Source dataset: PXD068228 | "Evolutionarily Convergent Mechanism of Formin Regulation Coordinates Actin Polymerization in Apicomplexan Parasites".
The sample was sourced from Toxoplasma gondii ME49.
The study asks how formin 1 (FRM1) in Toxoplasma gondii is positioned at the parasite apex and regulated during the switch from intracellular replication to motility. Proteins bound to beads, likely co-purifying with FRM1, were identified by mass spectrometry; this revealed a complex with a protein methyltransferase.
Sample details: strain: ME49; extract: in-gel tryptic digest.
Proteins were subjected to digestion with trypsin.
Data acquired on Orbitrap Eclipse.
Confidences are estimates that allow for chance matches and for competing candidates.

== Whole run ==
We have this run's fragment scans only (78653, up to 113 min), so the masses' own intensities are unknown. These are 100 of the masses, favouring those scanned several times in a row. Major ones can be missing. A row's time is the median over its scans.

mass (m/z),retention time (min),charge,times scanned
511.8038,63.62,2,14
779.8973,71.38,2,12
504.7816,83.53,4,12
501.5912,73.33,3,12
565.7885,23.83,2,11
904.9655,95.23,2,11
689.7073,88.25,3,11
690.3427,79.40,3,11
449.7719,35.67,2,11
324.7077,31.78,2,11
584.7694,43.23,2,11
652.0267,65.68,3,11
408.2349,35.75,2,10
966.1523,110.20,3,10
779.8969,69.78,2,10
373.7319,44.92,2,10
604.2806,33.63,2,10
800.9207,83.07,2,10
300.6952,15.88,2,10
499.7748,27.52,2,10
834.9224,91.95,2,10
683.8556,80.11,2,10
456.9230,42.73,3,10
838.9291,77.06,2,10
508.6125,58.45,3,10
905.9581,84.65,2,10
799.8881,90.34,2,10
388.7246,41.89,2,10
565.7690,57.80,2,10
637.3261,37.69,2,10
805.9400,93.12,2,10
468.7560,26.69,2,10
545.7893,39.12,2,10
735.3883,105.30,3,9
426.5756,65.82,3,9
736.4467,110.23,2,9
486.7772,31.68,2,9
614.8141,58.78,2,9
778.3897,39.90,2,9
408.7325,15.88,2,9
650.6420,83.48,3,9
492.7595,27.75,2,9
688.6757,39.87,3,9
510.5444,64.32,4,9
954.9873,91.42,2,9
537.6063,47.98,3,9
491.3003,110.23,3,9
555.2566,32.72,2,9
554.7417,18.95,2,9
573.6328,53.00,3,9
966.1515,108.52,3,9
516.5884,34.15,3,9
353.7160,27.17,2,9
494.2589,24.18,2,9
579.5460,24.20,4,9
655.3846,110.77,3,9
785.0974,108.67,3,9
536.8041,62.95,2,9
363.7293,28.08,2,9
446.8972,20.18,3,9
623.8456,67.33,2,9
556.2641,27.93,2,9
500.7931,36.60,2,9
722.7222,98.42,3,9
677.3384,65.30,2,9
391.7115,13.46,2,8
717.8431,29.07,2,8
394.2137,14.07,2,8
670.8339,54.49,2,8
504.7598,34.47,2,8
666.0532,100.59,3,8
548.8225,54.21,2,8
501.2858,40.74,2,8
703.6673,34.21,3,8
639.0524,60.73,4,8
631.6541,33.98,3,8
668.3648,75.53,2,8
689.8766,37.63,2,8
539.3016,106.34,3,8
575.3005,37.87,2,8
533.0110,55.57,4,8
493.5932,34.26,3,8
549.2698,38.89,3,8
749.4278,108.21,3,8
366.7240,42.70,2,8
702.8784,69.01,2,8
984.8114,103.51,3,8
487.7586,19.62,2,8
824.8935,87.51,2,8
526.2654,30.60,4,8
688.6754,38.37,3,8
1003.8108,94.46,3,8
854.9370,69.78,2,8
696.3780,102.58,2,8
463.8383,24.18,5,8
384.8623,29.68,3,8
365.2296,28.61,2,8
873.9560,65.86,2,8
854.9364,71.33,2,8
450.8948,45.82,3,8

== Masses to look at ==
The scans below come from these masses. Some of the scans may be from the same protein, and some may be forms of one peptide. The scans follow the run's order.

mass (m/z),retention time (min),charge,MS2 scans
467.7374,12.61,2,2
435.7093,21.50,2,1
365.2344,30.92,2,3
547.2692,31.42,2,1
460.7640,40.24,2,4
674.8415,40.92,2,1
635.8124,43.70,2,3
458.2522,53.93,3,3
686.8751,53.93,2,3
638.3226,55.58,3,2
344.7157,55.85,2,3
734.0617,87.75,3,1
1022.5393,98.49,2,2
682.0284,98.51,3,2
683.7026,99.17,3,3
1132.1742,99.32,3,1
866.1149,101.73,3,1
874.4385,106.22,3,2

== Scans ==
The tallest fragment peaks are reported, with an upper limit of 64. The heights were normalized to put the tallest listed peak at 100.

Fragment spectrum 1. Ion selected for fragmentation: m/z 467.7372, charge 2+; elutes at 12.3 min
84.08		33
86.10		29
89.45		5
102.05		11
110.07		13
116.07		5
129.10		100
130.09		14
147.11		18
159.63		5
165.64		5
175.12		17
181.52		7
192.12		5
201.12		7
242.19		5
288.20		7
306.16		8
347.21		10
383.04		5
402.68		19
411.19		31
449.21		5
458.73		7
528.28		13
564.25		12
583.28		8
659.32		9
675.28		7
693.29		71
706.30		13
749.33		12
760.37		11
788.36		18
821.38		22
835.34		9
Call: IKEEEMR
Chance of being right: 99%
Ion assignments:
  84.08 imm. K-NH3
  86.10 imm. L/I
  102.05 imm. E
  175.12 y1
  242.19 b2
  306.16 y2
  402.68 y6-NH3^2+
  411.19 y6^2+
  458.73 precursor-H2O^2+
  564.25 y4
  675.28 y5-H2O
  693.29 y5
  821.38 y6

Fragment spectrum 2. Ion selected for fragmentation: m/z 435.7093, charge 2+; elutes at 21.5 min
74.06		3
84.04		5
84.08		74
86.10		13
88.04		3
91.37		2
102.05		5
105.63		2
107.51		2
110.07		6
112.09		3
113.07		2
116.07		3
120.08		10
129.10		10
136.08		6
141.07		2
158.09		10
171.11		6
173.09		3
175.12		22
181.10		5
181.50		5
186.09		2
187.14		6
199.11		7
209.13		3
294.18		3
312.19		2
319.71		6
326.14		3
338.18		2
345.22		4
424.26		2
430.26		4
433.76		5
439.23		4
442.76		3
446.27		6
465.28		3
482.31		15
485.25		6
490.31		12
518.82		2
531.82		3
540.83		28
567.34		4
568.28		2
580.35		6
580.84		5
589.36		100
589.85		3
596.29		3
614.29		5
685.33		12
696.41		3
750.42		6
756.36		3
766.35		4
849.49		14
Call: NAAEFYR
Chance of being right: 99%
Ion assignments:
  84.04 imm. E-H2O
  102.05 imm. E
  112.09 imm. R-NH3
  120.08 imm. F
  136.08 imm. Y
  158.09 a2
  175.12 y1
  186.09 b2
  338.18 y2
  485.25 y3
  614.29 y4
  685.33 y5
  756.36 y6

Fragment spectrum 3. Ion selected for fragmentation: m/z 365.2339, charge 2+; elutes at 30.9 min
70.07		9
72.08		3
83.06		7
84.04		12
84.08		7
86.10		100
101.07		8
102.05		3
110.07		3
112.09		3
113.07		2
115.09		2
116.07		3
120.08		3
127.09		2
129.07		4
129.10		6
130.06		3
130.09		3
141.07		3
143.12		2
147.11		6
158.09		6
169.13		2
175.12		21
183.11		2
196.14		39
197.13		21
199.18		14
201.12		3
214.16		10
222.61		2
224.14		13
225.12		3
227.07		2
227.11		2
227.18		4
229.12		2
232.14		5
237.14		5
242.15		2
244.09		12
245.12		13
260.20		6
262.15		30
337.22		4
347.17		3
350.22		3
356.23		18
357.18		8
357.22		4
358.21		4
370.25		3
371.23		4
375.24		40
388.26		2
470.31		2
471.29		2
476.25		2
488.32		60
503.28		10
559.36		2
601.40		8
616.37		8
Call: LGANKVK
Chance of being right: 45%
Ion assignments:
  72.08 imm. V
  84.08 imm. K-NH3
  86.10 imm. L/I
  129.10 y1-H2O
  130.09 y1-NH3
  143.12 a2
  147.11 y1
  214.16 a3
  224.14 b3-H2O
  242.15 b3
  356.23 precursor-H2O^2+
  470.31 y4-H2O
  471.29 y4-NH3
  488.32 y4
  559.36 y5

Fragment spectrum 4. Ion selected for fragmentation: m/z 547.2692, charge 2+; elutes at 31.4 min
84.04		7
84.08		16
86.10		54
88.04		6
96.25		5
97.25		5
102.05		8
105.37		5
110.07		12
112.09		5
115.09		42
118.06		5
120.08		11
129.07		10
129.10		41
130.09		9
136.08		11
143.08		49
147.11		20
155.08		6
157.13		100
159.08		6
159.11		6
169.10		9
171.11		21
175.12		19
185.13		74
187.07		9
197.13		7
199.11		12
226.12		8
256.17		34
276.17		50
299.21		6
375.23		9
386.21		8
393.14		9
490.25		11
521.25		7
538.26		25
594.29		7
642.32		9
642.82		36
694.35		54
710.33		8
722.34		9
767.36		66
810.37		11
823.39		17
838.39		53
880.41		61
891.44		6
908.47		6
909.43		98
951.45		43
Call: AAAGEGVFDTR
Chance of being right: 99%
Ion assignments:
  84.04 imm. E-H2O
  88.04 imm. D
  102.05 imm. E
  112.09 imm. R-NH3
  115.09 a2
  120.08 imm. F
  143.08 b2
  175.12 y1
  276.17 y2
  538.26 y4
  694.35 y6
  823.39 y7
  880.41 y8
  951.45 y9

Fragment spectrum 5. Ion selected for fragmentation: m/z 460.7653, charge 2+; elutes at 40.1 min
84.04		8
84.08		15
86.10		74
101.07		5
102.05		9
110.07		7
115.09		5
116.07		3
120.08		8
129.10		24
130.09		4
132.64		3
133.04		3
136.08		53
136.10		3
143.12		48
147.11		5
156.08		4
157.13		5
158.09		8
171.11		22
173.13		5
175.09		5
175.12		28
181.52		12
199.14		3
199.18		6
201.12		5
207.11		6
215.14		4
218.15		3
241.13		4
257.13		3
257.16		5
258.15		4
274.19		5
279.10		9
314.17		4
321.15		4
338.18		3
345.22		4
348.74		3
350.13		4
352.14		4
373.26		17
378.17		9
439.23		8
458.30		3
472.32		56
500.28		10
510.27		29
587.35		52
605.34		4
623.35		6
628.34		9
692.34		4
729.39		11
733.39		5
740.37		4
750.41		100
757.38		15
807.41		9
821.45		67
Call: VAYDVVVR
Chance of being right: 99%
Ion assignments:
  136.08 imm. Y
  143.12 a2
  158.09 y1-NH3
  171.11 b2
  175.12 y1
  199.14 internal-VV
  257.16 y2-NH3
  274.19 y2
  279.10 internal-YD
  314.17 internal-DVV
  350.13 internal-AYD
  373.26 y3
  378.17 internal-YDV
  472.32 y4
  587.35 y5
  733.39 y6-NH3
  750.41 y6
  821.45 y7

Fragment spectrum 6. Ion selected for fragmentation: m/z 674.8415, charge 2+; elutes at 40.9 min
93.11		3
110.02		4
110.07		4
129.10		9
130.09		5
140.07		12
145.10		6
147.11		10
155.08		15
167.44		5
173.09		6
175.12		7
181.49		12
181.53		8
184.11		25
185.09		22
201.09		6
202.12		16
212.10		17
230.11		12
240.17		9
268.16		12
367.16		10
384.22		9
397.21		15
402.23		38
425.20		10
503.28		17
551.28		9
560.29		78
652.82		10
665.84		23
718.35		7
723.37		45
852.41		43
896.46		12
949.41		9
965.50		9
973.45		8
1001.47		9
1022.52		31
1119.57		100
Call: QTPGLEGYTPSAK
Chance of being right: 99%
Ion assignments:
  129.10 y1-H2O
  130.09 y1-NH3
  147.11 y1
  155.08 internal-PG
  185.09 internal-PS
  202.12 a2
  212.10 b2-H2O
  230.11 b2
  268.16 internal-PGL
  367.16 b4-NH3
  384.22 y4-H2O
  397.21 internal-PGLE
  402.23 y4
  503.28 y5
  551.28 y11-H2O^2+
  560.29 y11^2+
  665.84 precursor-H2O^2+
  723.37 y7
  852.41 y8
  965.50 y9
  1022.52 y10
  1119.57 y11

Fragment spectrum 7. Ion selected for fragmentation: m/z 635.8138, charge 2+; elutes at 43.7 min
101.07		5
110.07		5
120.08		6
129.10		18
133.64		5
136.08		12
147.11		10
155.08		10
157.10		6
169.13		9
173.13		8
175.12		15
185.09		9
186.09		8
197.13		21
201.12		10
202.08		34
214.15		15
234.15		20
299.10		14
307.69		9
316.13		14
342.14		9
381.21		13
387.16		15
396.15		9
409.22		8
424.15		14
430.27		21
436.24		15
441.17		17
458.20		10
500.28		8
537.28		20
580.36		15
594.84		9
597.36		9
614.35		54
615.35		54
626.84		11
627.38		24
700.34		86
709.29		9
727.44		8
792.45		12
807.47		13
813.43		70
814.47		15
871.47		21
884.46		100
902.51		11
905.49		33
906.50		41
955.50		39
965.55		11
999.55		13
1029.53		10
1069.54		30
Call: SNNAAIYQFSR
Chance of being right: 99%
Ion assignments:
  101.07 imm. Q
  120.08 imm. F
  136.08 imm. Y
  175.12 y1
  186.09 internal-NA
  202.08 b2
  299.10 b3-NH3
  316.13 b3
  387.16 b4
  409.22 y3
  441.17 b5-NH3
  458.20 b5
  537.28 y4
  700.34 y5
  813.43 y6
  884.46 y7
  955.50 y8
  1069.54 y9
Another precursor seems to contribute: VRQPVGPGNPSSIPSPVSK, 3+, precursor 635.02. Ions: y1 147.11, y2 234.15, y4 430.27, b5 580.36, y6 614.35, y7 727.44, y8 814.47, b9 905.49

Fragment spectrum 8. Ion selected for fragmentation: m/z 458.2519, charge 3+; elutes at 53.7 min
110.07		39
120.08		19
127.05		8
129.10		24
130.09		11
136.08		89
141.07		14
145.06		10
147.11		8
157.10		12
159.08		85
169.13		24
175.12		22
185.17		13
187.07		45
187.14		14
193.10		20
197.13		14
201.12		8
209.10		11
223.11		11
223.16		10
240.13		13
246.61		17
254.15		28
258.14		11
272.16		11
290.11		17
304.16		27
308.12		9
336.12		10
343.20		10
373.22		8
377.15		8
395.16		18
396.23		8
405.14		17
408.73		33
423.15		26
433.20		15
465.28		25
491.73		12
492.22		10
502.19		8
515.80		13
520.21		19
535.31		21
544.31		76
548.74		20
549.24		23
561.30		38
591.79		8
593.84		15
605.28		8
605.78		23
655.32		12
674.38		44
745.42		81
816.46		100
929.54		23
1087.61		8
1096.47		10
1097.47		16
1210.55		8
Call: DAVGTLAALKEER
Chance of being right: 99%
Ion assignments:
  129.10 internal-VG-CO
  157.10 internal-VG
  159.08 a2
  175.12 y1
  187.07 b2
  254.15 internal-GTL-H2O
  258.14 a3
  272.16 internal-GTL
  304.16 y2
  343.20 internal-GTLA
  373.22 y6^2+
  408.73 y7^2+
  433.20 y3
  465.28 y8^2+
  515.80 y9^2+
  544.31 y10^2+
  561.30 y4
  593.84 y11^2+
  674.38 y5
  745.42 y6
  816.46 y7
  929.54 y8
  1087.61 y10

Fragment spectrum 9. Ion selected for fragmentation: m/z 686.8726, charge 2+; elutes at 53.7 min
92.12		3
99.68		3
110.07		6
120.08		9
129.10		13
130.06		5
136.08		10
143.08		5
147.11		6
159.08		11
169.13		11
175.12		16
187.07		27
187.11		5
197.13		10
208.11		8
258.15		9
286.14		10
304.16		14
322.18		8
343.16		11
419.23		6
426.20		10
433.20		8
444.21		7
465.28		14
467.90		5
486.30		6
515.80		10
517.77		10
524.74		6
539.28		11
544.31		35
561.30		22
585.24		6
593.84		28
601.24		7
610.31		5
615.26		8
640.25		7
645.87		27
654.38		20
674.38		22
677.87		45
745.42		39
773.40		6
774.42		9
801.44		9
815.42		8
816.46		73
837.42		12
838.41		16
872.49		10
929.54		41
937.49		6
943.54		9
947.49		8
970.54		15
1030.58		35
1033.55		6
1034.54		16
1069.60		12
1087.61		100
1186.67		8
Same neutral mass as scan 8, at another charge and at about the same time. Shared peaks include that scan's y6, y7, y8, y8^2+, y9^2+, y10, y10^2+ and y11^2+.
Call: DAVGTLAALKEER
Chance of being right: 99%
Ion assignments:
  143.08 internal-AA
  159.08 a2
  175.12 y1
  187.07 b2
  258.15 a3
  286.14 b3
  304.16 y2
  343.16 b4
  426.20 b5-H2O
  433.20 y3
  444.21 b5
  465.28 y8^2+
  515.80 y9^2+
  539.28 b6-H2O
  544.31 y10^2+
  561.30 y4
  593.84 y11^2+
  610.31 b7-H2O
  674.38 y5
  677.87 precursor-H2O^2+
  745.42 y6
  816.46 y7
  929.54 y8
  1030.58 y9
  1069.60 b11
  1087.61 y10
  1186.67 y11

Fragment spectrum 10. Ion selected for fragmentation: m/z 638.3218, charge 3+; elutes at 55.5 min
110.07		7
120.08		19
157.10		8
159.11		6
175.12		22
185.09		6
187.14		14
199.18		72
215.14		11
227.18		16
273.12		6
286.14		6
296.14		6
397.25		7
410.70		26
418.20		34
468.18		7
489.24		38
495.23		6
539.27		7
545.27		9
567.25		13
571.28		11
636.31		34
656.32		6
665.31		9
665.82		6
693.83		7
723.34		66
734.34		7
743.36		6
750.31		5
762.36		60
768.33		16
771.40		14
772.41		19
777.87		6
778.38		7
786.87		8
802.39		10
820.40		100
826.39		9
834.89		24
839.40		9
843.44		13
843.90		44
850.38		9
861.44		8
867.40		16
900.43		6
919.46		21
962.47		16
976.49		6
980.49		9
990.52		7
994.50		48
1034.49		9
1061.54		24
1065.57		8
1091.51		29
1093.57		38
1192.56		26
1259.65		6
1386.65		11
Call: LINSVGHTGDVPSFAGADR
Chance of being right: 99%
Ion assignments:
  110.07 imm. H
  120.08 imm. F
  157.10 internal-VG
  175.12 y1
  185.09 internal-PS
  199.18 a2
  227.18 b2
  273.12 y2-NH3
  296.14 internal-GHT
  410.70 y8^2+
  418.20 y4
  489.24 y5
  636.31 y6
  656.32 y13-H2O^2+
  665.31 y13^2+
  693.83 y14^2+
  723.34 y7
  743.36 y15^2+
  777.87 y16-H2O^2+
  786.87 y16^2+
  802.39 y8-H2O
  820.40 y8
  834.89 y17-H2O^2+
  843.90 y17^2+
  900.43 y18^2+
  919.46 y9
  976.49 b10-H2O
  994.50 b10
  1034.49 y10
  1065.57 a11
  1091.51 y11
  1093.57 b11
  1192.56 y12
  1259.65 b13-H2O
  1386.65 y14

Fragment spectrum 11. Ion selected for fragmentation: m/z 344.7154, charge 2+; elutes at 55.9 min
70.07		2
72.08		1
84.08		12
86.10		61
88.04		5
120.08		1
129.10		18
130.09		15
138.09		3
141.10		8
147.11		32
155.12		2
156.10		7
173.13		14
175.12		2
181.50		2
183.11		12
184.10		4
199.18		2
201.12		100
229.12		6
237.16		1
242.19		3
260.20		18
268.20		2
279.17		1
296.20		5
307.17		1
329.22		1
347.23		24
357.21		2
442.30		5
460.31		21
Call: no reliable match

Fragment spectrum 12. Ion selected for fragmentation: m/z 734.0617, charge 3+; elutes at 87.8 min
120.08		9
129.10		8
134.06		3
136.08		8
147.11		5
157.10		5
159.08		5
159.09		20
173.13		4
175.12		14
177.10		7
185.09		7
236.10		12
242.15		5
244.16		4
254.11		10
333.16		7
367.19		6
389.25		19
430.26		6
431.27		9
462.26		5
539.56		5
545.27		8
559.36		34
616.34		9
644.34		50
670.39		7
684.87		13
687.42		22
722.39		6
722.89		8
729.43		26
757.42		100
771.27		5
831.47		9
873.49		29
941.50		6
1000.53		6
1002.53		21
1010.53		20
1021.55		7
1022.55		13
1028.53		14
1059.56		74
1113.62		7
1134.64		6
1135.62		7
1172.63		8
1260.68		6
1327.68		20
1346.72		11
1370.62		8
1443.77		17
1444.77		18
Call: RETGTVLPSSLGEWQGLTLR
Chance of being right: 99%
Ion assignments:
  157.10 internal-PS-CO
  159.08 internal-TG
  159.09 imm. W
  175.12 y1
  185.09 internal-PS
  389.25 y3
  462.26 b9-H2O^2+
  545.27 b5
  559.36 y5
  616.34 a6
  644.34 b6
  670.39 y6-NH3
  687.42 y6
  722.39 y13^2+
  722.89 y13^2+ isotope
  729.43 a7
  757.42 b7
  873.49 y7
  941.50 b9
  1002.53 y8
  1010.53 b10-H2O
  1022.55 y19^2+
  1028.53 b10
  1059.56 y9
  1172.63 y10
  1327.68 b13
  1346.72 y12
  1443.77 y13
  1444.77 y13 isotope

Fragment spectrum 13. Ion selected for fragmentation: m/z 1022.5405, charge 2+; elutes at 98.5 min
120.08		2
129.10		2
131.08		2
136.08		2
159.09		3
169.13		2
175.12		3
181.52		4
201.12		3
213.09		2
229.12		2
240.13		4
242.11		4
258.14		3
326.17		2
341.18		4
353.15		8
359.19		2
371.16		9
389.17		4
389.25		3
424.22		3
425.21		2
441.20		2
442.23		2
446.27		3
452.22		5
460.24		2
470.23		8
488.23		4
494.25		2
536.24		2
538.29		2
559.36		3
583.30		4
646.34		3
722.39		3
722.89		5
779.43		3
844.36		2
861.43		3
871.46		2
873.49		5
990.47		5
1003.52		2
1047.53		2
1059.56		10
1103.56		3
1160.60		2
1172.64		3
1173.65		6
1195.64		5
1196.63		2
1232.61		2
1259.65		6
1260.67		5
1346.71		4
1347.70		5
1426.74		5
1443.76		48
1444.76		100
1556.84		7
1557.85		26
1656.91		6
Relative to scan 12, the neutral mass is about 156.10 Da lighter. The peaks in common include scan 12's y3, y5, y7, y9, y10, y12, y13 and y13^2+. Moved by the same mass: that scan's b5 to 389.17 (b4 here), b6 to 488.23 (b5 here).
Call: ETGTVLPSSLGEWQGLTLR
Chance of being right: 99%
Ion assignments:
  159.09 imm. W
  175.12 y1
  213.09 b2-H2O
  240.13 internal-GTV-H2O
  258.14 internal-GTV
  359.19 internal-TGTV
  371.16 b4-H2O
  389.17 b4
  389.25 y3
  442.23 internal-PSSLG
  460.24 a5
  470.23 b5-H2O
  488.23 b5
  559.36 y5
  583.30 b6-H2O
  722.39 y13^2+
  873.49 y7
  1059.56 y9
  1172.64 y10
  1346.71 y12
  1347.70 y12 isotope
  1426.74 y13-NH3
  1443.76 y13
  1556.84 y14

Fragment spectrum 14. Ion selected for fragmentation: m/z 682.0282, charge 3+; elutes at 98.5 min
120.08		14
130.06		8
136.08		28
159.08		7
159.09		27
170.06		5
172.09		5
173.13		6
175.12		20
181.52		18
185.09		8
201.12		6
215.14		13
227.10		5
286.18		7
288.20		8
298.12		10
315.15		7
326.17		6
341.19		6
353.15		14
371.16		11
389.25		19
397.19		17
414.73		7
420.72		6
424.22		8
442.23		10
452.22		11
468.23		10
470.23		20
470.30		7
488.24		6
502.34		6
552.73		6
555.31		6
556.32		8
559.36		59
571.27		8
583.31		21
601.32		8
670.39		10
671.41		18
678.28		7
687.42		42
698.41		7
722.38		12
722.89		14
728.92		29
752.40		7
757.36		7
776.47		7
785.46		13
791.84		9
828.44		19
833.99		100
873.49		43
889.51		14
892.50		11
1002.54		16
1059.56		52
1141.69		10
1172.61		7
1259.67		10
Same neutral mass as scan 13, in a different charge state and at about the same time. The peaks in common include that scan's b5, y1, y3, y5, y7, y9 and y13^2+.
Call: ETGTVLPSSLGEWQGLTLR
Chance of being right: 99%
Ion assignments:
  159.08 internal-TG
  159.09 imm. W
  173.13 internal-TV-CO
  175.12 y1
  185.09 internal-PS
  201.12 internal-TV
  215.14 internal-LT
  288.20 y2
  315.15 internal-WQ
  371.16 b4-H2O
  389.25 y3
  442.23 internal-PSSLG
  470.23 b5-H2O
  488.24 b5
  502.34 y4
  559.36 y5
  583.31 b6-H2O
  601.32 b6
  670.39 y6-NH3
  687.42 y6
  722.38 y13^2+
  722.89 y13^2+ isotope
  873.49 y7
  1002.54 y8
  1059.56 y9
  1259.67 y11

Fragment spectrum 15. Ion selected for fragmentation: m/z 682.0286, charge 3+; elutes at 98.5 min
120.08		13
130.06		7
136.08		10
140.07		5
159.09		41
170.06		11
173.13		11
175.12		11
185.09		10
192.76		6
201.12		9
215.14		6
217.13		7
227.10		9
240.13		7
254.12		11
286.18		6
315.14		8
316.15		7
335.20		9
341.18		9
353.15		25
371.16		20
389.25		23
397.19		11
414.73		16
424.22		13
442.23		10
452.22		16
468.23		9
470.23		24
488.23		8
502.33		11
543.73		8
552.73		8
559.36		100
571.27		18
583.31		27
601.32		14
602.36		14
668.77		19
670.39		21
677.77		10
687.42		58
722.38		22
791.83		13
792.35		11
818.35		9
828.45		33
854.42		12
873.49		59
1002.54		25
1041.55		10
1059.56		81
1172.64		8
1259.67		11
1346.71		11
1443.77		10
The same precursor as scan 14 and at about the same time. The peaks in common include scan 14's y4, y5, y6, y7, y8, y9, y11 and y13^2+.
Call: ETGTVLPSSLGEWQGLTLR
Chance of being right: 99%
Ion assignments:
  159.09 imm. W
  175.12 y1
  185.09 internal-PS
  215.14 internal-LT
  315.14 internal-WQ
  335.20 y6-H2O^2+
  371.16 b4-H2O
  389.25 y3
  442.23 internal-PSSLG
  470.23 b5-H2O
  488.23 b5
  502.33 y4
  559.36 y5
  571.27 internal-PSSLGE
  583.31 b6-H2O
  601.32 b6
  670.39 y6-NH3
  687.42 y6
  722.38 y13^2+
  854.42 b9-H2O
  873.49 y7
  1002.54 y8
  1041.55 y9-H2O
  1059.56 y9
  1172.64 y10
  1259.67 y11
  1346.71 y12
  1443.77 y13

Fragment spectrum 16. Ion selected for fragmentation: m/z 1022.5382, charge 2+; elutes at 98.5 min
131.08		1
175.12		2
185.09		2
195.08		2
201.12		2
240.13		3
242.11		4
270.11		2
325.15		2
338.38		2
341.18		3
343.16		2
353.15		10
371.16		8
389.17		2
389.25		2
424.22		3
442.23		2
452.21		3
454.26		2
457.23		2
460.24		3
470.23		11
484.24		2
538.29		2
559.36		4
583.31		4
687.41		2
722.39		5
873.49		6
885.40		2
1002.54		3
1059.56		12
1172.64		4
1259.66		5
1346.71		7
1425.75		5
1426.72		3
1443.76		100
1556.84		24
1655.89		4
Same neutral mass as scan 14, at another charge and at about the same time. The peaks in common include scan 14's y3, y5, y6, y7, y8, y9, y11 and y13^2+.
Call: ETGTVLPSSLGEWQGLTLR
Chance of being right: 99%
Ion assignments:
  175.12 y1
  185.09 internal-PS
  201.12 internal-TV
  270.11 b3-H2O
  371.16 b4-H2O
  389.17 b4
  389.25 y3
  442.23 internal-PSSLG
  470.23 b5-H2O
  559.36 y5
  583.31 b6-H2O
  687.41 y6
  722.39 y13^2+
  873.49 y7
  1002.54 y8
  1059.56 y9
  1172.64 y10
  1259.66 y11
  1346.71 y12
  1425.75 y13-H2O
  1426.72 y13-NH3
  1443.76 y13
  1556.84 y14
  1655.89 y15

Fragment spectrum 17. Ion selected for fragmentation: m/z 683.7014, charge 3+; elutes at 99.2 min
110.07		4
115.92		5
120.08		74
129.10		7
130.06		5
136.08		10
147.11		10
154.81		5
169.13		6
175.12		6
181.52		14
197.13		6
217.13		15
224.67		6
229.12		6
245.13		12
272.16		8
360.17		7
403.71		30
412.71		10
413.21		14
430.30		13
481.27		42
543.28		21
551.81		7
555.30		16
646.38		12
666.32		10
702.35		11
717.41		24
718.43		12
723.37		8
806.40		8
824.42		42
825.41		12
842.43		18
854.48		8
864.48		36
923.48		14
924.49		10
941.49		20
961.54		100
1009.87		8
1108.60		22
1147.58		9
Call: TPVSASPTTVFPFASEGLLK
Chance of being right: 90%
Ion assignments:
  120.08 imm. F
  129.10 y1-H2O
  147.11 y1
  169.13 internal-PV-CO
  197.13 internal-PV
  217.13 internal-FP-CO
  245.13 internal-FP
  430.30 y4
  481.27 y9^2+
  543.28 b6
  646.38 y6
  717.41 y7
  723.37 b8-H2O
  824.42 b9-H2O
  842.43 b9
  864.48 y8
  923.48 b10-H2O
  941.49 b10
  961.54 y9
  1108.60 y10

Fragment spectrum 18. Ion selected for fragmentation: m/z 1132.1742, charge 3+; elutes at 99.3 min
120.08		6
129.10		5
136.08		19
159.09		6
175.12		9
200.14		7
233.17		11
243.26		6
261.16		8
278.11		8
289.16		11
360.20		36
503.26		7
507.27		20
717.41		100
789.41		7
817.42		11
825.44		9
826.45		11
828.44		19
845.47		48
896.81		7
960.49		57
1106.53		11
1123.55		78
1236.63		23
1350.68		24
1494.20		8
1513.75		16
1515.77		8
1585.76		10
Call: LFNQSAGVDSGFDGGNDEAYNLYDQPLFANR
Chance of being right: 90%
Ion assignments:
  120.08 imm. F
  136.08 imm. Y
  175.12 y1
  233.17 a2
  261.16 b2
  278.11 internal-YN
  289.16 y2
  360.20 y3
  503.26 b4
  507.27 y4
  717.41 y6
  817.42 b8
  828.44 y7-NH3
  845.47 y7
  960.49 y8
  1106.53 y9-NH3
  1123.55 y9
  1236.63 y10
  1350.68 y11
  1513.75 y12

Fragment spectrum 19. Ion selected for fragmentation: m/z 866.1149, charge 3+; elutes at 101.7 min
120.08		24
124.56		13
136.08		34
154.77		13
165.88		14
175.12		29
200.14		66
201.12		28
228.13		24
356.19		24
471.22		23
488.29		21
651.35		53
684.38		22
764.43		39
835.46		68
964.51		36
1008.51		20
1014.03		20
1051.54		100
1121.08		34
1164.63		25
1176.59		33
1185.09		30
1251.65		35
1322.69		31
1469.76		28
Call: NLQDVSINDKFASLSEALYIAER
Chance of being right: 99%
Ion assignments:
  120.08 imm. F
  136.08 imm. Y
  175.12 y1
  200.14 a2
  201.12 internal-SI
  228.13 b2
  356.19 b3
  471.22 b4
  488.29 y4
  651.35 y5
  764.43 y6
  835.46 y7
  964.51 y8
  1014.03 y18^2+
  1051.54 y9
  1121.08 y20^2+
  1164.63 y10
  1176.59 y21-NH3^2+
  1185.09 y21^2+
  1251.65 y11
  1322.69 y12
  1469.76 y13

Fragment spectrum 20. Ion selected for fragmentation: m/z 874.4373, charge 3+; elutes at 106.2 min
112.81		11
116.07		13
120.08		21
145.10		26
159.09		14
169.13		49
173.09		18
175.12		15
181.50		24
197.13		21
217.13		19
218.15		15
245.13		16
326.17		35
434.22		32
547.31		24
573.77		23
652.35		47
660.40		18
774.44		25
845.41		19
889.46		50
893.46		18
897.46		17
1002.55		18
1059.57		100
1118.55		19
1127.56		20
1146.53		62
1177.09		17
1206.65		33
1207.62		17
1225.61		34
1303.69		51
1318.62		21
Call: TAPVEFEKDVSDPFGLDNLLSEAK
Chance of being right: 90%
Ion assignments:
  120.08 imm. F
  145.10 a2
  169.13 internal-PV-CO
  173.09 b2
  197.13 internal-PV
  217.13 internal-PF-CO
  218.15 y2
  245.13 internal-PF
  326.17 internal-PVE
  434.22 y4
  547.31 y5
  652.35 y12^2+
  660.40 y6
  774.44 y7
  889.46 y8
  1002.55 y9
  1059.57 y10
  1118.55 y20-NH3^2+
  1206.65 y11
  1303.69 y12
  1318.62 b12

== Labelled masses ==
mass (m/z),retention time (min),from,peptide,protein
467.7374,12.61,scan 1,IKEEEMR,SKIP/SNW domain-containing protein (A0A125YK64)
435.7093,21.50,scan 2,NAAEFYR,SKIP/SNW domain-containing protein (A0A125YK64)
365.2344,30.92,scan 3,LGANKVK (only a guess),"SKIP/SNW domain-containing protein (A0A125YK64), if the peptide is right"
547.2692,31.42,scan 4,AAAGEGVFDTR,SKIP/SNW domain-containing protein (A0A125YK64)
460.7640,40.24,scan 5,VAYDVVVR,SKIP/SNW domain-containing protein (A0A125YK64)
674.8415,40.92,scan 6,QTPGLEGYTPSAK,"Omega secalin, putative (S8EZU9)"
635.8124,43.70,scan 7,SNNAAIYQFSR,SKIP/SNW domain-containing protein (A0A125YK64)
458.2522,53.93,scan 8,DAVGTLAALKEER,SKIP/SNW domain-containing protein (A0A125YK64)
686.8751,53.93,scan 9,DAVGTLAALKEER,SKIP/SNW domain-containing protein (A0A125YK64)
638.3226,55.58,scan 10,LINSVGHTGDVPSFAGADR,SKIP/SNW domain-containing protein (A0A125YK64)
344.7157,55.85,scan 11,unassigned,-
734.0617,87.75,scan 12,RETGTVLPSSLGEWQGLTLR,"Omega secalin, putative (S8EZU9)"
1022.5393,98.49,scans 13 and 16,ETGTVLPSSLGEWQGLTLR,"Omega secalin, putative (S8EZU9)"
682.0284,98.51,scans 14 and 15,ETGTVLPSSLGEWQGLTLR,"Omega secalin, putative (S8EZU9)"
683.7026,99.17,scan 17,TPVSASPTTVFPFASEGLLK,"Omega secalin, putative (S8EZU9)"
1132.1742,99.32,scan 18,LFNQSAGVDSGFDGGNDEAYNLYDQPLFANR,SKIP/SNW domain-containing protein (A0A125YK64)
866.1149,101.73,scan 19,NLQDVSINDKFASLSEALYIAER,SKIP/SNW domain-containing protein (A0A125YK64)
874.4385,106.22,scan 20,TAPVEFEKDVSDPFGLDNLLSEAK,SKIP/SNW domain-containing protein (A0A125YK64)

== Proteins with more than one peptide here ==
- Scans 1, 2, 4, 5, 7, 8, 9, 10, 18, 19 and 20: 10 peptides of SKIP/SNW domain-containing protein (TGME49_233190, A0A125YK64). These scans cover residues 59-71, 140-147, 225-231, 326-348, 366-372, 453-505, 508-526 and 532-555 of its 557 residues. Scan 3 may belong here too.
- Scans 6, 12, 13, 14, 15, 16 and 17: 4 peptides of Omega secalin, putative (TGME49_231960, S8EZU9). These scans cover residues 1786-1805, 1811-1823 and 1826-1845 of its 1904 residues.